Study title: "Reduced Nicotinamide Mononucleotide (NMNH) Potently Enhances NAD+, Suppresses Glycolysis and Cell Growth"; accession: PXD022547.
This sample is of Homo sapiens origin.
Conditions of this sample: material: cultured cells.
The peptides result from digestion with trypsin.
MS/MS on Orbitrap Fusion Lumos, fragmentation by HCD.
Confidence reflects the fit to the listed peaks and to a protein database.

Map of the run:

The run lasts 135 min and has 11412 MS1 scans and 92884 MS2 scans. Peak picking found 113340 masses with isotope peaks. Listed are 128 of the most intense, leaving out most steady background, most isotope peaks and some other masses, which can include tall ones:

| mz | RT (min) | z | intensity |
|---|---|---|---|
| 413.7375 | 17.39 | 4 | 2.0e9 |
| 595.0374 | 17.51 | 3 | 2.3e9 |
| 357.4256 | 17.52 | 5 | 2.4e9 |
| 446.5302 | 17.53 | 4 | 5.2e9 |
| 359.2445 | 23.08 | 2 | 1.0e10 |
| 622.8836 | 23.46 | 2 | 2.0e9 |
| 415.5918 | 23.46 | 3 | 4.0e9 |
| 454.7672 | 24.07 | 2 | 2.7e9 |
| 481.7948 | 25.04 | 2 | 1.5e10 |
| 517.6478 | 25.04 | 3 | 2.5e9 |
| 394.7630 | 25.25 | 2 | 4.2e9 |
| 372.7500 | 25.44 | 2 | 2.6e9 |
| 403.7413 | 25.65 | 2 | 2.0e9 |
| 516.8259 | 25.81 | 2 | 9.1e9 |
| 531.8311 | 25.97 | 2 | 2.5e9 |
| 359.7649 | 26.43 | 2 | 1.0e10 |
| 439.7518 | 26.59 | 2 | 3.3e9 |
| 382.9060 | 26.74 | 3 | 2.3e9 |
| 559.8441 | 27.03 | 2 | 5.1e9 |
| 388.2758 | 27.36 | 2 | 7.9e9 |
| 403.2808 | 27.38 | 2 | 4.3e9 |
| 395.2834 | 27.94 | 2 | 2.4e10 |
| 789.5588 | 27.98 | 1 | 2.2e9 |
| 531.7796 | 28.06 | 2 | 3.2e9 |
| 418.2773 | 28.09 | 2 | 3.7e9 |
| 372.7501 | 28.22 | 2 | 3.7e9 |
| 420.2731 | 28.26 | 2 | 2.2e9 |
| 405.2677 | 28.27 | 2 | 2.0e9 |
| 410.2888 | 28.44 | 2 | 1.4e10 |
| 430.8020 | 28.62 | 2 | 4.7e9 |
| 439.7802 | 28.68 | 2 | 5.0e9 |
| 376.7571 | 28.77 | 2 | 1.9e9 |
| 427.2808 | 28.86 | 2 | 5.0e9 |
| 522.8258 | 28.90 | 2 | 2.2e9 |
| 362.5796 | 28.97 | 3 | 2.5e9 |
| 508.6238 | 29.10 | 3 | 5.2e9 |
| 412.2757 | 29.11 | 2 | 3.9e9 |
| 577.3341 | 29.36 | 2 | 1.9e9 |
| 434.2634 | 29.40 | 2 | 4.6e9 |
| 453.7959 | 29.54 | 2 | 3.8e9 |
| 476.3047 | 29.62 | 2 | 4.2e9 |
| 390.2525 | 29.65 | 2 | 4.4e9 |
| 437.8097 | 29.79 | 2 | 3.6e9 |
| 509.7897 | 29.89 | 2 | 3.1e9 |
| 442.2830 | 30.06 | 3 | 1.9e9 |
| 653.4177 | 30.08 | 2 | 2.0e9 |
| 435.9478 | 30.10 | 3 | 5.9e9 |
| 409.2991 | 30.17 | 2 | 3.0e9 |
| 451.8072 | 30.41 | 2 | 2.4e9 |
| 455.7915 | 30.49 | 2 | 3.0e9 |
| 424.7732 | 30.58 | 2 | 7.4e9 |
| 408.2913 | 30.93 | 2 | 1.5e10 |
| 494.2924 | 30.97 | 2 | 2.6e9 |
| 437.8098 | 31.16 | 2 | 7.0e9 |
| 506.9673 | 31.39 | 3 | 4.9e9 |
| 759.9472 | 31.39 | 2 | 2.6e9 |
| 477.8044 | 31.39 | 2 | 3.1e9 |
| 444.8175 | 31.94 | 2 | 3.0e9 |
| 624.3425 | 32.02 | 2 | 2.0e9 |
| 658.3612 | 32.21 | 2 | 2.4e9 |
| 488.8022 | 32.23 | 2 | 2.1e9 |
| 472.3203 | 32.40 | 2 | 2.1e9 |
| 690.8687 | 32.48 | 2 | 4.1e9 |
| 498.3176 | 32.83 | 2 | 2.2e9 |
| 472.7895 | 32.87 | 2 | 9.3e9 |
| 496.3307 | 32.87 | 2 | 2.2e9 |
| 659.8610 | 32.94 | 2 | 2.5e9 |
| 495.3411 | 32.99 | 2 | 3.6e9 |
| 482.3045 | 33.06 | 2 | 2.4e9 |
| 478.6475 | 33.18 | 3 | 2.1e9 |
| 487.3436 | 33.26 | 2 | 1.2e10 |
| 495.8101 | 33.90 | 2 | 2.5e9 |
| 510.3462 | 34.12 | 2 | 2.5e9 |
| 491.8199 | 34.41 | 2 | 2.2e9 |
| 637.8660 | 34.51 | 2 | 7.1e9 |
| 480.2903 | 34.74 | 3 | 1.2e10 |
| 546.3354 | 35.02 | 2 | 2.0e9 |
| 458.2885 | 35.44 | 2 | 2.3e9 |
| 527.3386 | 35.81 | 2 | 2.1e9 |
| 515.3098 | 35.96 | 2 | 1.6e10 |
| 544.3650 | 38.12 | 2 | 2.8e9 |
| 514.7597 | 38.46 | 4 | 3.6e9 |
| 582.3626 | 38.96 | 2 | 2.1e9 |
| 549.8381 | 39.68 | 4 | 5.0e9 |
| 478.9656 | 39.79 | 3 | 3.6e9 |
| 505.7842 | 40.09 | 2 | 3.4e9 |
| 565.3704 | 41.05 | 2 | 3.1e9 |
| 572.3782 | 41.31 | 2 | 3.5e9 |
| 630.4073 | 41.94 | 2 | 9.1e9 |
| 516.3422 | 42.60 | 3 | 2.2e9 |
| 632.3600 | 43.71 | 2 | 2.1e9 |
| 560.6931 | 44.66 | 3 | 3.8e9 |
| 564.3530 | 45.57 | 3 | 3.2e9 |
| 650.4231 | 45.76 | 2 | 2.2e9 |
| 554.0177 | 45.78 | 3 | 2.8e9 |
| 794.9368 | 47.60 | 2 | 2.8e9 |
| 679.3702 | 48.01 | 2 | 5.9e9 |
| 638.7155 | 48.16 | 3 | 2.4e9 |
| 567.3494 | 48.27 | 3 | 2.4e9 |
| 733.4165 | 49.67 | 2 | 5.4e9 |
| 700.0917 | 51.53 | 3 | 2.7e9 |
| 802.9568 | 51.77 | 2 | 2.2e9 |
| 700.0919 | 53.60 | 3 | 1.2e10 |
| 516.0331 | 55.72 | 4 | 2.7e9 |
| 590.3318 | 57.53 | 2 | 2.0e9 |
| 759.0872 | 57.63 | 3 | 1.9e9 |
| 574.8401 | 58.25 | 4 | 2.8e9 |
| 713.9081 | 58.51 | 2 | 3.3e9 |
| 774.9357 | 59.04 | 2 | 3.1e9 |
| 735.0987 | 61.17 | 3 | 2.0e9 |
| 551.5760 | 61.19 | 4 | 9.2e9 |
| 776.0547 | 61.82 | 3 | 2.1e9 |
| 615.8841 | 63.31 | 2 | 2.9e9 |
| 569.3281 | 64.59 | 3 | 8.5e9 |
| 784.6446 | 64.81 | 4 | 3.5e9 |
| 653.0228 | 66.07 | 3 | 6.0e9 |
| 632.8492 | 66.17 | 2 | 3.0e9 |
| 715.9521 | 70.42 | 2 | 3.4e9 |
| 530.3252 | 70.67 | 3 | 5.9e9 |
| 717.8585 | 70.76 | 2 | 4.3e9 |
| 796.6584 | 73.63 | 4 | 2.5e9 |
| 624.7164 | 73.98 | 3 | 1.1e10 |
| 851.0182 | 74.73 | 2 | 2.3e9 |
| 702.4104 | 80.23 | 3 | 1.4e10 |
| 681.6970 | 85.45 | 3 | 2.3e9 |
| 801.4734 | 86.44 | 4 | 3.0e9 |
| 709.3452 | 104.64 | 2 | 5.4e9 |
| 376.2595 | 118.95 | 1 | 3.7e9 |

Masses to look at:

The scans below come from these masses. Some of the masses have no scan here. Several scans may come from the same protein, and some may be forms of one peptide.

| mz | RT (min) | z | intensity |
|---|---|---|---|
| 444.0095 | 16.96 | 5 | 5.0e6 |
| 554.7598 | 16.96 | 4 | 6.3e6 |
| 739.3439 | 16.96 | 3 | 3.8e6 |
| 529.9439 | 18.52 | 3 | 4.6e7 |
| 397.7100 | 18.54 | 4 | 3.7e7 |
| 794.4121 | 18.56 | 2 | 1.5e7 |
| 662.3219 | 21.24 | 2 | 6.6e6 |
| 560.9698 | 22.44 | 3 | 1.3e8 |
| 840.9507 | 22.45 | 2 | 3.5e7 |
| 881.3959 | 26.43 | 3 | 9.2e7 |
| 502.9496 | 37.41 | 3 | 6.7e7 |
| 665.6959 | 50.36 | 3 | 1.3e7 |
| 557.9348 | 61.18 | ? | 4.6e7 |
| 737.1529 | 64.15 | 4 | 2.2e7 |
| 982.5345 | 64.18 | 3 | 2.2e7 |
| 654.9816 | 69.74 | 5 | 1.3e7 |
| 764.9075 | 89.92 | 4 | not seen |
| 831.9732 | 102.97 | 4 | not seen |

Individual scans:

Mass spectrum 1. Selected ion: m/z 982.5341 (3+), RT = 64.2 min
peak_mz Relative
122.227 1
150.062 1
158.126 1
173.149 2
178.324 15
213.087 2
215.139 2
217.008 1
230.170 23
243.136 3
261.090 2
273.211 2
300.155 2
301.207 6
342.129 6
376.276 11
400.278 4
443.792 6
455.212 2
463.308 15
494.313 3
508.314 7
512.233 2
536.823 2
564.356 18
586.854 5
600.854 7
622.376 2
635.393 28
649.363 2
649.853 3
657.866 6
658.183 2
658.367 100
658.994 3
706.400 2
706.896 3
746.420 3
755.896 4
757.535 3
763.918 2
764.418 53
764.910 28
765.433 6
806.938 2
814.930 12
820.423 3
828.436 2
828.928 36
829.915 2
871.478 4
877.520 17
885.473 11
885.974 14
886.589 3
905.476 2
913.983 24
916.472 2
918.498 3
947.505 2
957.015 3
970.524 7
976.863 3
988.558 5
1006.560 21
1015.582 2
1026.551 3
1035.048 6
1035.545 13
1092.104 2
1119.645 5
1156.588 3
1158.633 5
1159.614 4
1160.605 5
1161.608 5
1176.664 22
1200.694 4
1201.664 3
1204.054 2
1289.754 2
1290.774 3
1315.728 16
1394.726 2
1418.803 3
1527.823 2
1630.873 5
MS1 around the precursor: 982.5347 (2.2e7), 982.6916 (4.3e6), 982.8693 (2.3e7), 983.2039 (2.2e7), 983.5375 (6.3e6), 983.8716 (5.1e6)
Matches:
1. [+229.1629]-AVK[+229.1629]EEGQDPDEIGIELEATSK[+229.1629] | 99%
Fragment assignments:
376.276,y1
463.308,y2
564.356,y3
635.393,y4
877.520,y6
1006.560,y7
1119.645,y8
1176.664,y9
1289.754,y10
1418.803,y11
1630.873,y13
301.207,b1
400.278,b2
757.535,b3
443.792,b4++
508.314,b5++
536.823,b6++
1200.694,b7
600.854,b7++
1315.728,b8
658.367,b8++
706.896,b9++
828.928,b11++
885.473,b12++
913.983,b13++
970.524,b14++
1035.048,b15++
746.420,y5-H2O
988.558,y7-H2O
806.938,y13-H2O++
649.363,b8-H2O++
649.853,b8-NH3++
755.896,b10-NH3++
820.423,b11-NH3++
905.476,b13-NH3++
273.211,a1
976.863,parent-NH3+++
213.087,int. DP
215.139,int. EI-CO
243.136,int. EI
300.155,int. EIG
342.129,int. PDE
455.212,int. PDEI
512.233,int. PDEIG
230.170,intact tag
885.974,b12++ isotope
1035.545,b15++ isotope

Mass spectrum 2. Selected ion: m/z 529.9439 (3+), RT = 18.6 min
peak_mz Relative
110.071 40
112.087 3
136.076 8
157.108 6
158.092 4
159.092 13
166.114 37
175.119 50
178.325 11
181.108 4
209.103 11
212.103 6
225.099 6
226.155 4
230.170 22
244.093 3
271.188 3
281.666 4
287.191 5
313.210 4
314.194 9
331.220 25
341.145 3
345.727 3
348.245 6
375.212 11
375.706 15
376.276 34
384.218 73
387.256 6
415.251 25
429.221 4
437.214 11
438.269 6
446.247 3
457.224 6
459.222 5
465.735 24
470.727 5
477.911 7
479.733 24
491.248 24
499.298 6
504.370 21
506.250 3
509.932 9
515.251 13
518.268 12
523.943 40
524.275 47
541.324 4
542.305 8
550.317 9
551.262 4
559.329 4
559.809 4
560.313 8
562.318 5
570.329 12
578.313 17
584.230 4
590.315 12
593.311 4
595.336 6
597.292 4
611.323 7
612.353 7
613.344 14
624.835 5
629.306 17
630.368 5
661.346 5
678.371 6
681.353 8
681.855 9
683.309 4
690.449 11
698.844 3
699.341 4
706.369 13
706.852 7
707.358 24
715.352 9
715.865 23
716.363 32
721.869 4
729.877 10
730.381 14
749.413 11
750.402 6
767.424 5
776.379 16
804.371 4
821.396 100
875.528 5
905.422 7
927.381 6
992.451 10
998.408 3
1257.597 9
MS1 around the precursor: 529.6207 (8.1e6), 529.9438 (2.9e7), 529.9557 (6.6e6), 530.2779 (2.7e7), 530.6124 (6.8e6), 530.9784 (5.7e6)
Matches:
1. [+229.1629]-GQYQDHAIDRR | 99%
Fragment assignments:
175.119,y1
331.220,y2
166.114,y2++
446.247,y3
559.329,y4
630.368,y5
767.424,y6
384.218,y6++
287.191,b1
415.251,b2
578.313,b3
706.369,b4
821.396,b5
479.733,b6++
515.251,b7++
1257.597,b9
629.306,b9++
707.358,b10++
157.108,y1-H2O
158.092,y1-NH3
313.210,y2-H2O
314.194,y2-NH3
429.221,y3-NH3
541.324,y4-H2O
542.305,y4-NH3
612.353,y5-H2O
613.344,y5-NH3
749.413,y6-H2O
750.402,y6-NH3
375.212,y6-H2O++
375.706,y6-NH3++
804.371,b5-NH3
470.727,b6-H2O++
506.250,b7-H2O++
698.844,b10-NH3++
387.256,a2
550.317,a3
523.943,parent-H2O+++
181.108,int. HA-CO
209.103,int. HA
244.093,int. QD
437.214,int. DHAI
110.071,immonium H
112.087,immonium R-NH3
136.076,immonium Y
230.170,intact tag
524.275,parent-H2O+++ isotope
699.341,b10-NH3++ isotope

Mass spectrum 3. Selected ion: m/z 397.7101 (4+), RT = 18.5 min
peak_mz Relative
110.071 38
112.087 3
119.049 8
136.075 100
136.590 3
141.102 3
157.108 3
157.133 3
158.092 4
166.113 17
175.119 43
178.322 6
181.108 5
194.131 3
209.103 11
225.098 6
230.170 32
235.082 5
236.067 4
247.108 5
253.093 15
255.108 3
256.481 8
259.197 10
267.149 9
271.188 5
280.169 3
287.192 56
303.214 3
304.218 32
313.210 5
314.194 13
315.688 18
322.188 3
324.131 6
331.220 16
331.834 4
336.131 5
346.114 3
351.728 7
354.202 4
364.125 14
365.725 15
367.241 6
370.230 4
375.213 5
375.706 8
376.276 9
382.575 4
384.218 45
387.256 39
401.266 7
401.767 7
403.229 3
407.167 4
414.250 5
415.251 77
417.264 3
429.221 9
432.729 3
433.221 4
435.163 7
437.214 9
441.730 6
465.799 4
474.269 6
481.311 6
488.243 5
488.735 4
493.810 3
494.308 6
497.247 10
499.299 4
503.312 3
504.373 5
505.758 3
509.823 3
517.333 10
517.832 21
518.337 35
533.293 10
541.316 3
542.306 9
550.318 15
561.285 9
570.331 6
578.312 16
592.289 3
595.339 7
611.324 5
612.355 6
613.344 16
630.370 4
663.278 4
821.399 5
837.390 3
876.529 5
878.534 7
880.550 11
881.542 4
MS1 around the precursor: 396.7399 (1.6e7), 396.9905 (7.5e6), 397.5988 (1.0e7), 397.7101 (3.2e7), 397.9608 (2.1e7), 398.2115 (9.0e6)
Same neutral mass as scan 2, at another charge and at about the same time. Recurring here: that scan's b2, b3, b5, y1, y2, y2++, y5 and y6++.
Matches:
1. [+229.1629]-GQYQDHAIDRR | 99%
Fragment assignments:
175.119,y1
331.220,y2
166.113,y2++
280.169,y4++
630.370,y5
315.688,y5++
384.218,y6++
256.481,y6+++
441.730,y7++
505.758,y8++
287.192,b1
415.251,b2
578.312,b3
821.399,b5
157.108,y1-H2O
158.092,y1-NH3
313.210,y2-H2O
314.194,y2-NH3
429.221,y3-NH3
541.316,y4-H2O
542.306,y4-NH3
612.355,y5-H2O
613.344,y5-NH3
375.213,y6-H2O++
375.706,y6-NH3++
432.729,y7-H2O++
433.221,y7-NH3++
497.247,y8-NH3++
561.285,b3-NH3
259.197,a1
387.256,a2
550.318,a3
181.108,int. HA-CO
209.103,int. HA
225.098,int. DH-CO
253.093,int. DH
322.188,int. HAI
324.131,int. DHA
437.214,int. DHAI
110.071,immonium H
112.087,immonium R-NH3
136.075,immonium Y
230.170,intact tag

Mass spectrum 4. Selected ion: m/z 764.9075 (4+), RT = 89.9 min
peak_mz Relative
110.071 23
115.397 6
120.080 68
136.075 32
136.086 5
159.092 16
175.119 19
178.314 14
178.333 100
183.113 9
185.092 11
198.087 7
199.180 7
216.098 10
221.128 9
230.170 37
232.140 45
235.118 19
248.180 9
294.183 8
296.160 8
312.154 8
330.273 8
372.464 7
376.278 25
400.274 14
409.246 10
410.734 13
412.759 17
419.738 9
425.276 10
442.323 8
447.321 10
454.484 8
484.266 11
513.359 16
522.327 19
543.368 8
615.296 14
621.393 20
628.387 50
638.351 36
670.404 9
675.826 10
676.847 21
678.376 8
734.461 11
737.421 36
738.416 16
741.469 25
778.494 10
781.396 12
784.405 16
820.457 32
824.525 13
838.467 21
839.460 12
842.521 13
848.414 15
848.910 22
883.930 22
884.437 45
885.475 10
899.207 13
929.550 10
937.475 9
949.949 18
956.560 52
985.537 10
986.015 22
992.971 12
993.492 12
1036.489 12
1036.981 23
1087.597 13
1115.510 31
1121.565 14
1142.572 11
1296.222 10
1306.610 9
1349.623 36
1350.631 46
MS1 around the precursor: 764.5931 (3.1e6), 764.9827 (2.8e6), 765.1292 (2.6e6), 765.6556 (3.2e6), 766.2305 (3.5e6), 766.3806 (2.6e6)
Matches:
1. [+229.1629]-GIIDLTNMPPTILVPHPGGTSTPPMDR | 90%
Fragment assignments:
175.119,y1
615.296,y5
1115.510,y11
1349.623,y13
781.396,y15++
400.274,b2
513.359,b3
628.387,b4
741.469,b5
842.521,b6
956.560,b7
1087.597,b8
198.087,int. GGT-H2O
216.098,int. GGT
296.160,int. PPT
409.246,int. PPTI
425.276,int. PTIL
522.327,int. PPTIL
621.393,int. PPTILV
110.071,immonium H
230.170,intact tag
1350.631,y13 isotope

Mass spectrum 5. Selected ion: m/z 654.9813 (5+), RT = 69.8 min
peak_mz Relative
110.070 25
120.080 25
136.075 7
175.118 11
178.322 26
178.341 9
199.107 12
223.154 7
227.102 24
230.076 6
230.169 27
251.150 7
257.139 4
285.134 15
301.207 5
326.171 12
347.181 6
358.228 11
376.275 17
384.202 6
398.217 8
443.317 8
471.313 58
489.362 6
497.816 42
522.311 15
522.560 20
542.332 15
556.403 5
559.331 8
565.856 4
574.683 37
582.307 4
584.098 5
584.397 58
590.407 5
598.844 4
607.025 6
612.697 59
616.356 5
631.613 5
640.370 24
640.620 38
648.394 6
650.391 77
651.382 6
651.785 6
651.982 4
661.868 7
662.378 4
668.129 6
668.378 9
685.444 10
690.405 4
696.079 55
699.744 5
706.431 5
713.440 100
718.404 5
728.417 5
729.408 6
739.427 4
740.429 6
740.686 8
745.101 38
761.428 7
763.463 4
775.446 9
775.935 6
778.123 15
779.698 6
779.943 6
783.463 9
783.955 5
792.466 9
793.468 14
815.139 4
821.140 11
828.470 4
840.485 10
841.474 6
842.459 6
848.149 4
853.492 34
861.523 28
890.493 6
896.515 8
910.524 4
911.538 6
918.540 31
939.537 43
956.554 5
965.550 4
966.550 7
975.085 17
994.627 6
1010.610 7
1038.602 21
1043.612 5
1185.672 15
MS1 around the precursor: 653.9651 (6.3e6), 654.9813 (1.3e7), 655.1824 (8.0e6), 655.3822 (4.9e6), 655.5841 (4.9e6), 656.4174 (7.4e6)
Matches:
1. [+229.1629]-AGLLEPEVFHLNPAK[+229.1629]SDTITFK[+229.1629]R | 99%
Fragment assignments:
175.118,y1
994.627,y6
497.816,y6++
598.844,y8++
542.332,y10+++
861.523,y11++
574.683,y11+++
918.540,y12++
612.697,y12+++
975.085,y13++
650.391,y13+++
1043.612,y14++
696.079,y14+++
745.101,y15+++
778.123,y16+++
821.140,y17+++
853.492,y18+++
301.207,b1
358.228,b2
471.313,b3
584.397,b4
713.440,b5
939.537,b7
1038.602,b8
1185.672,b9
661.868,b10++
718.404,b11++
763.463,y4-NH3
443.317,a3
556.403,a4
685.444,a5
911.538,a7
1010.610,a8
651.382,parent-H2O^5
199.107,int. EP-CO
223.154,int. HL-CO
227.102,int. EP
251.150,int. HL
257.139,int. FH-CO
285.134,int. FH
326.171,int. PEV
384.202,int. VFH
398.217,int. FHL
728.417,int. PAK[+229.1629]SD
110.070,immonium H
120.080,immonium F
230.169,intact tag

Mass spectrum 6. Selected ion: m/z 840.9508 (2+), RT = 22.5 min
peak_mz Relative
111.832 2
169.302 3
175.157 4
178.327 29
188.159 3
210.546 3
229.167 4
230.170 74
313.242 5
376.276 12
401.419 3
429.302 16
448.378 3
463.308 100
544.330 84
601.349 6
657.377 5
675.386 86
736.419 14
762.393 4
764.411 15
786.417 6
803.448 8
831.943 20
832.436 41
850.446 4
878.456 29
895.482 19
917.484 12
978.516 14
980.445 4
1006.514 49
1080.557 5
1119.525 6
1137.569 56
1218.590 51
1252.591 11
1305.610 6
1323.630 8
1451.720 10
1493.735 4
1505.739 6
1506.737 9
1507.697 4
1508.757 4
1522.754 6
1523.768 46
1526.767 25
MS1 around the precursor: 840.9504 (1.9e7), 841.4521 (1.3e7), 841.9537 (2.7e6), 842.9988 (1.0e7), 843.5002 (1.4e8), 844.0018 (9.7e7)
Matches:
1. K[+229.1629]ADGYNQPDSK[+229.1629] | 95%
2. [+229.1629]-KADGYNQPDSK[+229.1629] | 5%
Fragment assignments for the leading candidate:
376.276,y1
463.308,y2
675.386,y4
803.448,y5
917.484,y6
1080.557,y7
1137.569,y8
1252.591,y9
1323.630,y10
429.302,b2
544.330,b3
601.349,b4
764.411,b5
878.456,b6
1006.514,b7
1218.590,b9
1305.610,b10
657.377,y4-H2O
786.417,y5-NH3
736.419,a5
978.516,a7
831.943,parent-H2O++
832.436,parent-NH3++
230.170,intact tag

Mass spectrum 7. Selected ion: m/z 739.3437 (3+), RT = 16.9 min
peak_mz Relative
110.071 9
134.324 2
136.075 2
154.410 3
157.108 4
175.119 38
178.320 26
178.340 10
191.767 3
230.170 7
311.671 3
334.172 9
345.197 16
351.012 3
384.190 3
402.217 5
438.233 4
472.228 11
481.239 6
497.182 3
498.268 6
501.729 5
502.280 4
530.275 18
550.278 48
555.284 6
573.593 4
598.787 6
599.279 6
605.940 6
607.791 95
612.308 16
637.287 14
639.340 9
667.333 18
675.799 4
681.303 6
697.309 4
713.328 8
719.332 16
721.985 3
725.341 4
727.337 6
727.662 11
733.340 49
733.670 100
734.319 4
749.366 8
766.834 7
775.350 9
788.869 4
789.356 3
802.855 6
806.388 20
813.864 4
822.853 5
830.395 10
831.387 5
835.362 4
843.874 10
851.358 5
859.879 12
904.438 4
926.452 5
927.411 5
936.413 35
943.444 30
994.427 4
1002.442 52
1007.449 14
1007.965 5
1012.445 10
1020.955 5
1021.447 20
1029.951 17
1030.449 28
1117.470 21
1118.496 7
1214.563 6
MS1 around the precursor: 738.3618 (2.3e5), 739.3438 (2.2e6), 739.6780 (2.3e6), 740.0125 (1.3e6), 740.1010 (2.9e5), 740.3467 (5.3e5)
Matches:
1. [+229.1629]-DGQHYGDDRHGHGGPPER | 99%
Fragment assignments:
175.119,y1
498.268,y4
555.284,y5
612.308,y6
749.366,y7
806.388,y8
943.444,y9
472.228,y9++
550.278,y10++
1214.563,y11
607.791,y11++
775.350,y14++
843.874,y15++
936.413,y17++
345.197,b1
402.217,b2
530.275,b3
667.333,b4
334.172,b4++
830.395,b5
1002.442,b7
501.729,b7++
1117.470,b8
637.287,b9++
734.319,b11++
802.855,b12++
859.879,b14++
1021.447,b17++
157.108,y1-H2O
384.190,y3-NH3
481.239,y4-NH3
789.356,y8-NH3
598.787,y11-H2O++
599.279,y11-NH3++
766.834,y14-NH3++
835.362,y15-NH3++
927.411,y17-H2O++
697.309,b10-NH3++
822.853,b13-NH3++
851.358,b14-NH3++
1012.445,b17-H2O++
502.280,a3
639.340,a4
733.340,parent-H2O+++
733.670,parent-NH3+++
110.071,immonium H
136.075,immonium Y
230.170,intact tag

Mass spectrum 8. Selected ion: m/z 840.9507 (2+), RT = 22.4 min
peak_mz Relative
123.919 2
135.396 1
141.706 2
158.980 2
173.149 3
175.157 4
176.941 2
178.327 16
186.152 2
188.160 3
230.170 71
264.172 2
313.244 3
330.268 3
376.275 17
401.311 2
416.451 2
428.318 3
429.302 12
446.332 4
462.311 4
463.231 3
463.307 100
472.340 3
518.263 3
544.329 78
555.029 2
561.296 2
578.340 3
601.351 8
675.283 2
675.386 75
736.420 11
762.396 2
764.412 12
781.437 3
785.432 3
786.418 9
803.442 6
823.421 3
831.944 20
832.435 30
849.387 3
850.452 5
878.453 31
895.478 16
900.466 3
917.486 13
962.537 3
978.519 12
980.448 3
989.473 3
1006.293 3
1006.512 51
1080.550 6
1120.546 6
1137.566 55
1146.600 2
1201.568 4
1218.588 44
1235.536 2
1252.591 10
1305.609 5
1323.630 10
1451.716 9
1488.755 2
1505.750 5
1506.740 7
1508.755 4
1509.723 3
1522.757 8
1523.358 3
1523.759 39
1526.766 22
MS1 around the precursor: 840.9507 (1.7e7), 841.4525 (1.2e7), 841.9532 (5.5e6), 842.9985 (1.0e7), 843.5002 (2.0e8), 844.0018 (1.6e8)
The same precursor as scan 6 and at about the same time. The peaks in common include that scan's y2, y4, y5, y6, y7, y8, y9 and y10.
Matches:
1. K[+229.1629]ADGYNQPDSK[+229.1629] | 70%
2. [+229.1629]-KADGYNQPDSK[+229.1629] | 30%
Fragment assignments for the leading candidate:
376.275,y1
463.307,y2
578.340,y3
675.386,y4
803.442,y5
917.486,y6
1080.550,y7
1137.566,y8
1252.591,y9
1323.630,y10
429.302,b2
544.329,b3
601.351,b4
764.412,b5
878.453,b6
1006.512,b7
1218.588,b9
1305.609,b10
785.432,y5-H2O
786.418,y5-NH3
900.466,y6-NH3
1120.546,y8-NH3
989.473,b7-NH3
1201.568,b9-NH3
330.268,a1
401.311,a2
736.420,a5
978.519,a7
831.944,parent-H2O++
832.435,parent-NH3++
230.170,intact tag

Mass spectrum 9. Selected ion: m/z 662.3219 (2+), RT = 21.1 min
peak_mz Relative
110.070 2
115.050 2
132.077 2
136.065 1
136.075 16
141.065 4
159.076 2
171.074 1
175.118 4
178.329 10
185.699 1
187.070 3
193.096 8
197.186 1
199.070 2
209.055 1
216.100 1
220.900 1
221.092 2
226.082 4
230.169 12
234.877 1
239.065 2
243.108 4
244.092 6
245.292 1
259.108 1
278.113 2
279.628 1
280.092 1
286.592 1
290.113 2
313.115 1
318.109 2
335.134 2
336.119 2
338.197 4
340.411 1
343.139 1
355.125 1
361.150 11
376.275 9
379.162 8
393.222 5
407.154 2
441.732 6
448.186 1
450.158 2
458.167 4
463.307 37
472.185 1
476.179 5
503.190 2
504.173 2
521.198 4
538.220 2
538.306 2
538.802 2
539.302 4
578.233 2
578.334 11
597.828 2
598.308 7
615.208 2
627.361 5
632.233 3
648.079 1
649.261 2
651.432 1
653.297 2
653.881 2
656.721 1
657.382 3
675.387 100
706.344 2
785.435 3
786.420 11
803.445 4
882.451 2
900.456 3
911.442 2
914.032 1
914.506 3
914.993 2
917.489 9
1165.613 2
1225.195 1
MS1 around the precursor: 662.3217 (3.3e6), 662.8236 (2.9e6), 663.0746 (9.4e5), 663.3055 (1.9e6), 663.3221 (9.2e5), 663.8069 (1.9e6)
Against scan 6, this peptide measures about 357.26 Da lighter. Recurring here: scan 6's y1, y2, y4, y5 and y6. Shifted by that mass: scan 6's b3 to 187.070 (b2 here), b4 to 244.092 (b3 here), b5 to 407.154 (b4 here), b6 to 521.198 (b5 here), b7 to 649.261 (b6 here).
Matches:
1. ADGYNQPDSK[+229.1629] | 99%
Fragment assignments:
376.275,y1
463.307,y2
578.334,y3
675.387,y4
803.445,y5
917.489,y6
187.070,b2
244.092,b3
407.154,b4
521.198,b5
649.261,b6
657.382,y4-H2O
785.435,y5-H2O
786.420,y5-NH3
393.222,y5-H2O++
900.456,y6-NH3
226.082,b3-H2O
503.190,b5-H2O
504.173,b5-NH3
632.233,b6-NH3
159.076,a2
216.100,a3
379.162,a4
193.096,int. GY-CO
221.092,int. GY
243.108,int. NQ
278.113,int. YN
335.134,int. GYN
336.119,int. DGY
450.158,int. DGYN
136.075,immonium Y
230.169,intact tag

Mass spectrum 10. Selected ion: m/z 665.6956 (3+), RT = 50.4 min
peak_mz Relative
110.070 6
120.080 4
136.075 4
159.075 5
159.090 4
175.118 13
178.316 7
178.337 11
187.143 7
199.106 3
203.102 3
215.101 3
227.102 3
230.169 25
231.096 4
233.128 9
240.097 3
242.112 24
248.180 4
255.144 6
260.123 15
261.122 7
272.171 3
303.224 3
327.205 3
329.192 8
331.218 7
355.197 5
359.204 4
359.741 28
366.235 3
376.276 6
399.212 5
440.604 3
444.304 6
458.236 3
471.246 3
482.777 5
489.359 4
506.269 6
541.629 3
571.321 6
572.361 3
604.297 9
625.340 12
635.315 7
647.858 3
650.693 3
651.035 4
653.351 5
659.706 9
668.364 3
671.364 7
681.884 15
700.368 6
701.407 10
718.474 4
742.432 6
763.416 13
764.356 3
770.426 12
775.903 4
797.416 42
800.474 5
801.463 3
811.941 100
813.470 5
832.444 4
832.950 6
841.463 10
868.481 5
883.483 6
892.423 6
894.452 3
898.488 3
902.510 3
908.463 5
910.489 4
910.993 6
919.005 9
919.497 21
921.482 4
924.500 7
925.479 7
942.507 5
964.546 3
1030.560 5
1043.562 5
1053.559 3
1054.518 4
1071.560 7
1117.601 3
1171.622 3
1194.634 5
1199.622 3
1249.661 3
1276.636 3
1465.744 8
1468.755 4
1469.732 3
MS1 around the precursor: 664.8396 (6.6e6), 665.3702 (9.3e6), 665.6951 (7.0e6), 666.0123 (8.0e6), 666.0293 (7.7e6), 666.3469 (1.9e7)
Matches:
1. SATLPYIK[+229.1629]QEEFSPR | 99%
Fragment assignments:
175.118,y1
272.171,y2
359.204,y3
506.269,y4
635.315,y5
764.356,y6
892.423,y7
1249.661,y8
625.340,y8++
681.884,y9++
763.416,y10++
811.941,y11++
868.481,y12++
919.005,y13++
159.075,b2
260.123,b3
910.993,b14++
255.144,y2-NH3
910.489,y13-NH3++
242.112,b3-H2O
355.197,b4-H2O
120.080,immonium F
136.075,immonium Y
230.169,intact tag

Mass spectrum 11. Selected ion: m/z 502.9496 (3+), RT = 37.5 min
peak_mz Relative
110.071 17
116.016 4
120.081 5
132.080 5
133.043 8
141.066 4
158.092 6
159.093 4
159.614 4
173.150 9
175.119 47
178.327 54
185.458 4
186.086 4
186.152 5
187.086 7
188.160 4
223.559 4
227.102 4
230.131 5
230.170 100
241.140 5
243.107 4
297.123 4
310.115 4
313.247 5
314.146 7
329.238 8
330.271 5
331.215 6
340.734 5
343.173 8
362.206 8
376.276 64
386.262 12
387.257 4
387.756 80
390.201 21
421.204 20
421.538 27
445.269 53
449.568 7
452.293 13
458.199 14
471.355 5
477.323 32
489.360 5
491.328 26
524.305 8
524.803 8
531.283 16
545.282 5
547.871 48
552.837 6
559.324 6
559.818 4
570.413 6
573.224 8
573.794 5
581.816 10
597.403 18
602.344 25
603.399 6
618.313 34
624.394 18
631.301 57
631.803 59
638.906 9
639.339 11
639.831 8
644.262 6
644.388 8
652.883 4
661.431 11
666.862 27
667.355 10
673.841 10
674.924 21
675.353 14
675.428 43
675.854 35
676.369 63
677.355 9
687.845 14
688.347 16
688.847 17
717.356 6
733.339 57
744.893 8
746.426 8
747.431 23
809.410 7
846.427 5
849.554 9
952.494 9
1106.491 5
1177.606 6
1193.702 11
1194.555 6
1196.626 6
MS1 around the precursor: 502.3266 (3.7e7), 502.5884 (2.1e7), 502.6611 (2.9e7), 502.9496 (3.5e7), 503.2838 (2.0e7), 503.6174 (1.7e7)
Matches:
1. [+229.1629]-C[+57.0215]LDDLK[+229.1629]ER | 99%
Fragment assignments:
175.119,y1
331.215,y3++
387.756,y4++
445.269,y5++
559.324,y7++
390.201,b1
618.313,b3
733.339,b4
846.427,b5
602.344,b6++
666.862,b7++
158.092,y1-NH3
644.388,y3-NH3
362.206,a1
133.043,immonium C(cam)
230.170,intact tag

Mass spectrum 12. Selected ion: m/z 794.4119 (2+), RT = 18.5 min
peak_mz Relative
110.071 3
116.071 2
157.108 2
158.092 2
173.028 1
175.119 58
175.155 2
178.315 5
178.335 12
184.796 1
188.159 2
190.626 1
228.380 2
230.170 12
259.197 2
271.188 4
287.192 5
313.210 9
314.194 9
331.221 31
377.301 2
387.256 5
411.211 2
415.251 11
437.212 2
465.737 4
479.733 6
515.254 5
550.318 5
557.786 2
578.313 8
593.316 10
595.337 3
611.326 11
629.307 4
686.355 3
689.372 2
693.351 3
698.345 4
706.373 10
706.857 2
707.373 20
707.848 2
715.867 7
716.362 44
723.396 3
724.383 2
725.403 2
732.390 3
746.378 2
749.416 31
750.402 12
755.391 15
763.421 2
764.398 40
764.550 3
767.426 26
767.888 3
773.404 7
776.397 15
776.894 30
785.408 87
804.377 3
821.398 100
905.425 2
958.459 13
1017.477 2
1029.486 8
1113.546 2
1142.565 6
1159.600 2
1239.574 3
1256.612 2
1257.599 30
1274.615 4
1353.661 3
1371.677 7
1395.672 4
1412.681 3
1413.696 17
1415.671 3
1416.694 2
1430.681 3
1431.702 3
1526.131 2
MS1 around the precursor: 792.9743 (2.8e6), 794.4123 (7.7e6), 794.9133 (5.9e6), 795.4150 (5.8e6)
Same neutral mass as scan 2, at another charge and at about the same time. The peaks in common include scan 2's b5, b6++, b7++, b9, b9++, y1, y2 and y6.
Matches:
1. [+229.1629]-GQYQDHAIDRR | 99%
Fragment assignments:
175.119,y1
331.221,y2
767.426,y6
287.192,b1
415.251,b2
578.313,b3
706.373,b4
821.398,b5
958.459,b6
479.733,b6++
1029.486,b7
515.254,b7++
1257.599,b9
629.307,b9++
1413.696,b10
157.108,y1-H2O
158.092,y1-NH3
313.210,y2-H2O
314.194,y2-NH3
749.416,y6-H2O
750.402,y6-NH3
804.377,b5-NH3
698.345,b10-H2O++
259.197,a1
387.256,a2
550.318,a3
785.408,parent-H2O++
437.212,int. DHAI
110.071,immonium H
230.170,intact tag

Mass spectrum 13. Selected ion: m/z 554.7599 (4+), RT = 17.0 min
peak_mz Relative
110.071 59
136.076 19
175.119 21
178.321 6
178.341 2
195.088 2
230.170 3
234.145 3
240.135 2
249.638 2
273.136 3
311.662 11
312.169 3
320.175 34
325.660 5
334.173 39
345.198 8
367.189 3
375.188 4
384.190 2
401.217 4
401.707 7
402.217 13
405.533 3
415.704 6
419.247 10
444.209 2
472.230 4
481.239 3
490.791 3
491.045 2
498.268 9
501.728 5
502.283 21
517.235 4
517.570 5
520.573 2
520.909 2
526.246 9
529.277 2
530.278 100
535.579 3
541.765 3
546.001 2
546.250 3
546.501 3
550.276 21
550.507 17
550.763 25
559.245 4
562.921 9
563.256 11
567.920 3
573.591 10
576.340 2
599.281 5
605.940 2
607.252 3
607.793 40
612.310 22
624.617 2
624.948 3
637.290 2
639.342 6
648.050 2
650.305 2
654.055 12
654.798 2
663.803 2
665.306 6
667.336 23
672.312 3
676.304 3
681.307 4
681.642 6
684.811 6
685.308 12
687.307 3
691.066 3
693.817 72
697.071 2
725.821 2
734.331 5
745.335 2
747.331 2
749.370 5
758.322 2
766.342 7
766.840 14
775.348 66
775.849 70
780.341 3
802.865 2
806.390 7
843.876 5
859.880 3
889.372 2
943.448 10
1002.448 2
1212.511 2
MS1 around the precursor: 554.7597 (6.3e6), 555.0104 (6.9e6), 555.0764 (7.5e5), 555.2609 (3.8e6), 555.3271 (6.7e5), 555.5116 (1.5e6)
Same neutral mass as scan 7, in a different charge state and at about the same time. The peaks in common include scan 7's y7, y8, y9, y9++, y10++, y11++, y14++ and y15++.
Matches:
1. [+229.1629]-DGQHYGDDRHGHGGPPER | 99%
Fragment assignments:
175.119,y1
401.217,y3
498.268,y4
249.638,y4++
612.310,y6
749.370,y7
375.188,y7++
806.390,y8
943.448,y9
472.230,y9++
550.276,y10++
367.189,y10+++
607.793,y11++
405.533,y11+++
665.306,y12++
693.817,y13++
775.348,y14++
517.235,y14+++
843.876,y15++
562.921,y15+++
624.617,y17+++
345.198,b1
402.217,b2
530.278,b3
667.336,b4
334.173,b4++
415.704,b5++
1002.448,b7
501.728,b7++
559.245,b8++
637.290,b9++
734.331,b11++
802.865,b12++
535.579,b12+++
859.880,b14++
573.591,b14+++
605.940,b15+++
681.307,b17+++
384.190,y3-NH3
481.239,y4-NH3
541.765,y10-NH3++
599.281,y11-NH3++
684.811,y13-H2O++
685.308,y13-NH3++
766.342,y14-H2O++
766.840,y14-NH3++
650.305,b4-NH3
325.660,b4-NH3++
725.821,b11-NH3++
502.283,a3
639.342,a4
550.507,parent-NH3++++
195.088,int. HG
110.071,immonium H
136.076,immonium Y
230.170,intact tag
517.570,y14+++ isotope
563.256,y15+++ isotope
624.948,y17+++ isotope
681.642,b17+++ isotope
775.849,y14++ isotope

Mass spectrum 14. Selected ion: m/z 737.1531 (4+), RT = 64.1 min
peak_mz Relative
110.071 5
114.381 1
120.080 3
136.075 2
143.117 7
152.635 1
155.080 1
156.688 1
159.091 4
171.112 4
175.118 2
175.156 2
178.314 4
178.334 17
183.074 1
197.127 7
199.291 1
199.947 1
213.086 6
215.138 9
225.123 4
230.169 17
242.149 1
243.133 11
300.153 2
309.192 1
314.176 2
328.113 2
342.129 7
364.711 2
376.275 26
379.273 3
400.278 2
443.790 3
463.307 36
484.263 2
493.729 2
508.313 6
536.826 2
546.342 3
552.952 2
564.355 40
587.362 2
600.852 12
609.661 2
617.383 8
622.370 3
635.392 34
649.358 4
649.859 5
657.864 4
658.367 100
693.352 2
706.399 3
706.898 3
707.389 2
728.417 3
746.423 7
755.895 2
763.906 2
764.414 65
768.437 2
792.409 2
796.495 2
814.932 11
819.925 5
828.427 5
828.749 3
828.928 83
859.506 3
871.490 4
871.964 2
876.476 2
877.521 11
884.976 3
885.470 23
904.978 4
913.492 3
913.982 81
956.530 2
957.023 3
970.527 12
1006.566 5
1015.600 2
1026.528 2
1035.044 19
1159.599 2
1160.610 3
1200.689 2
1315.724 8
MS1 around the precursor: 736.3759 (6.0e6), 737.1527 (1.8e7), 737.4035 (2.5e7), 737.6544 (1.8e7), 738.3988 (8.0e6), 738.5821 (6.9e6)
The same neutral mass as scan 1, in a different charge state and at about the same time. The peaks in common include that scan's b14++, b15++, y1, y2, y3, y4, y6 and y7.
Matches:
1. [+229.1629]-AVK[+229.1629]EEGQDPDEIGIELEATSK[+229.1629] | 99%
Fragment assignments:
376.275,y1
463.307,y2
564.355,y3
635.392,y4
877.521,y6
1006.566,y7
400.278,b2
379.273,b3++
443.790,b4++
508.313,b5++
536.826,b6++
1200.689,b7
600.852,b7++
1315.724,b8
658.367,b8++
706.898,b9++
764.414,b10++
828.928,b11++
885.470,b12++
913.982,b13++
970.527,b14++
1035.044,b15++
546.342,y3-H2O
617.383,y4-H2O
309.192,y4-H2O++
746.423,y5-H2O
859.506,y6-H2O
649.358,b8-H2O++
649.859,b8-NH3++
755.895,b10-NH3++
819.925,b11-H2O++
904.978,b13-H2O++
1026.528,b15-NH3++
143.117,int. IG-CO
171.112,int. IG
213.086,int. DP
215.138,int. EI-CO
225.123,int. EI-H2O
243.133,int. EI
300.153,int. EIG
328.113,int. DPD
342.129,int. PDE
230.169,intact tag

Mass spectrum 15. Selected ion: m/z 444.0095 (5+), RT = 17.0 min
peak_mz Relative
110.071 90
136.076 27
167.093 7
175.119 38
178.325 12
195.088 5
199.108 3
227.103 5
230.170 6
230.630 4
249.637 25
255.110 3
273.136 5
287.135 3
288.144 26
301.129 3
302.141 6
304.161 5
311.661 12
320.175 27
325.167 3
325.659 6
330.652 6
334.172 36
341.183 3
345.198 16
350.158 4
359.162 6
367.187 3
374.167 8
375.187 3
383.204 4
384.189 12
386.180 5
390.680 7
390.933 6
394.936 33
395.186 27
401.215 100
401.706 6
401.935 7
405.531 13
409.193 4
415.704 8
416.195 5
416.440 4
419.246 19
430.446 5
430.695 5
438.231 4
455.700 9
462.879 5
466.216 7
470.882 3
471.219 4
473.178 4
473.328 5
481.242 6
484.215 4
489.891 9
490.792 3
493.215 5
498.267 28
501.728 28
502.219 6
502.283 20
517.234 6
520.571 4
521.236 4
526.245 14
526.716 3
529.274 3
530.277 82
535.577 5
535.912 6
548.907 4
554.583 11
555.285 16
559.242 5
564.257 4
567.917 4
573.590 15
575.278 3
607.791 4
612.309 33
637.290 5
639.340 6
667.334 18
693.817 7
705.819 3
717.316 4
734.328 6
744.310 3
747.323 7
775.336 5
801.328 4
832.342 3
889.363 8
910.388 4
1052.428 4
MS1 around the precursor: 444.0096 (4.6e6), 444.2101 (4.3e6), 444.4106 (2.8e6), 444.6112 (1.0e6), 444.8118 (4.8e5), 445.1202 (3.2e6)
Same neutral mass as scan 13, in a different charge state and at about the same time. The peaks in common include that scan's y4++, y6, y7++, y10+++, y11++, y11+++, y13++ and y14+++.
Matches:
1. [+229.1629]-DGQHYGDDRHGHGGPPER | 99%
Fragment assignments:
175.119,y1
304.161,y2
401.215,y3
498.267,y4
249.637,y4++
555.285,y5
612.309,y6
375.187,y7++
367.187,y10+++
607.791,y11++
405.531,y11+++
693.817,y13++
462.879,y13+++
517.234,y14+++
345.198,b1
530.277,b3
667.334,b4
334.172,b4++
415.704,b5++
501.728,b7++
559.242,b8++
637.290,b9++
705.819,b10++
470.882,b10+++
734.328,b11++
489.891,b11+++
535.577,b12+++
554.583,b13+++
573.590,b14+++
287.135,y2-NH3
383.204,y3-H2O
384.189,y3-NH3
481.242,y4-NH3
395.186,y8-NH3++
325.167,b4-H2O++
325.659,b4-NH3++
493.215,b7-NH3++
502.283,a3
639.340,a4
167.093,int. HG-CO
195.088,int. HG
199.108,int. PE-CO
227.103,int. PE
273.136,int. HY-CO
301.129,int. HY
409.193,int. DRH
466.216,int. DRHG
473.178,int. HYGD
110.071,immonium H
136.076,immonium Y
230.170,intact tag
471.219,b10+++ isotope
535.912,b12+++ isotope

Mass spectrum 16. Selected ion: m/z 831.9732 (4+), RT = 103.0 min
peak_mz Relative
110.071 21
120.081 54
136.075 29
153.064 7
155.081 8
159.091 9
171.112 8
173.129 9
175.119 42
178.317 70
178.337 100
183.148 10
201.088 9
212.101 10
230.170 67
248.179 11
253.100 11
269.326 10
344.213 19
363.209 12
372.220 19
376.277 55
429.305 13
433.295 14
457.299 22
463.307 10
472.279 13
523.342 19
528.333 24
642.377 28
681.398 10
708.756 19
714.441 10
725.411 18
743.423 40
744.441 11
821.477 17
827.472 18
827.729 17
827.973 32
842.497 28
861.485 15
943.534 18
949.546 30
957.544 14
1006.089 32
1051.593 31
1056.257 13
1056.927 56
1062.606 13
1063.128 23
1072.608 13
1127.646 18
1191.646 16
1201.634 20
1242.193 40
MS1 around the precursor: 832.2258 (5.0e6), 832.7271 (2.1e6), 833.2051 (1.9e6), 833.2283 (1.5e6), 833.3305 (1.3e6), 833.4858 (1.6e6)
Matches:
1. [+229.1629]-NLANTVTEEILEK[+229.1629]AFSQFGK[+229.1629]LER | 99%
Fragment assignments:
175.119,y1
949.546,y12++
1006.089,y13++
708.756,y14+++
1242.193,y17++
861.485,y18+++
344.213,b1
457.299,b2
528.333,b3
642.377,b4
743.423,b5
842.497,b6
943.534,b7
1201.634,b9
957.544,b13++
725.411,b5-H2O
429.305,a2
827.472,parent-H2O++++
827.729,parent-NH3++++
120.081,immonium F
230.170,intact tag
827.973,parent-NH3++++ isotope

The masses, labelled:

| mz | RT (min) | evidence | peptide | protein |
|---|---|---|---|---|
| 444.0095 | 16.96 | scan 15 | [+229.1629]-DGQHYGDDRHGHGGPPER | SAFB2 |
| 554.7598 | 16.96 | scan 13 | [+229.1629]-DGQHYGDDRHGHGGPPER | SAFB2 |
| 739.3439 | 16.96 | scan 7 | [+229.1629]-DGQHYGDDRHGHGGPPER | SAFB2 |
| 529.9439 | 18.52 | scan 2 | [+229.1629]-GQYQDHAIDRR | SAFB2 |
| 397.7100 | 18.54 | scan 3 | [+229.1629]-GQYQDHAIDRR | SAFB2 |
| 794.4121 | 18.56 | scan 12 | [+229.1629]-GQYQDHAIDRR | SAFB2 |
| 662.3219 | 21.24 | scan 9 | ADGYNQPDSK[+229.1629] | SYNCRIP (or a close relative) |
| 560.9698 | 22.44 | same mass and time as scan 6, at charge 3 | K[+229.1629]ADGYNQPDSK[+229.1629] (site uncertain) | SYNCRIP (or a close relative) |
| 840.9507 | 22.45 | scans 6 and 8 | K[+229.1629]ADGYNQPDSK[+229.1629] (site uncertain) | SYNCRIP (or a close relative) |
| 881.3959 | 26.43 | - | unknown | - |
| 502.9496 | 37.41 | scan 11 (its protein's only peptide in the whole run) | [+229.1629]-C[+57.0215]LDDLK[+229.1629]ER | EFL1 (rests on one peptide) |
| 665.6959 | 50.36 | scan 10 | SATLPYIK[+229.1629]QEEFSPR | NCOR1 |
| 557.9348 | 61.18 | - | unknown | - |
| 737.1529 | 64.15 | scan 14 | [+229.1629]-AVK[+229.1629]EEGQDPDEIGIELEATSK[+229.1629] | SAFB2 |
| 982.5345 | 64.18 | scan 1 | [+229.1629]-AVK[+229.1629]EEGQDPDEIGIELEATSK[+229.1629] | SAFB2 |
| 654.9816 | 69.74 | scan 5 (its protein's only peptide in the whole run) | [+229.1629]-AGLLEPEVFHLNPAK[+229.1629]SDTITFK[+229.1629]R | CPT2 (rests on one peptide) |
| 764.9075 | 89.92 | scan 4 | [+229.1629]-GIIDLTNMPPTILVPHPGGTSTPPMDR | NCOR1 |
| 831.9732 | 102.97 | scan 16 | [+229.1629]-NLANTVTEEILEK[+229.1629]AFSQFGK[+229.1629]LER | SYNCRIP |

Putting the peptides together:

- Scans 1, 2, 3, 7, 12, 13, 14 and 15: 3 peptides of Scaffold attachment factor B2 (SAFB2, Q14151). These scans cover residues 63-83, 774-784 and 796-813 of its 953 residues.
- Scans 4 and 10: 2 peptides of Nuclear receptor corepressor 1 (NCOR1, O75376). These scans cover residues 1099-1113 and 1651-1677 of its 2440 residues.
- Scans 6, 8, 9 and 16: 3 peptides of Heterogeneous nuclear ribonucleoprotein Q (SYNCRIP, O60506). These scans cover residues 344-366 and 566-576 of its 623 residues. 2 of the peptides could also come from a close relative.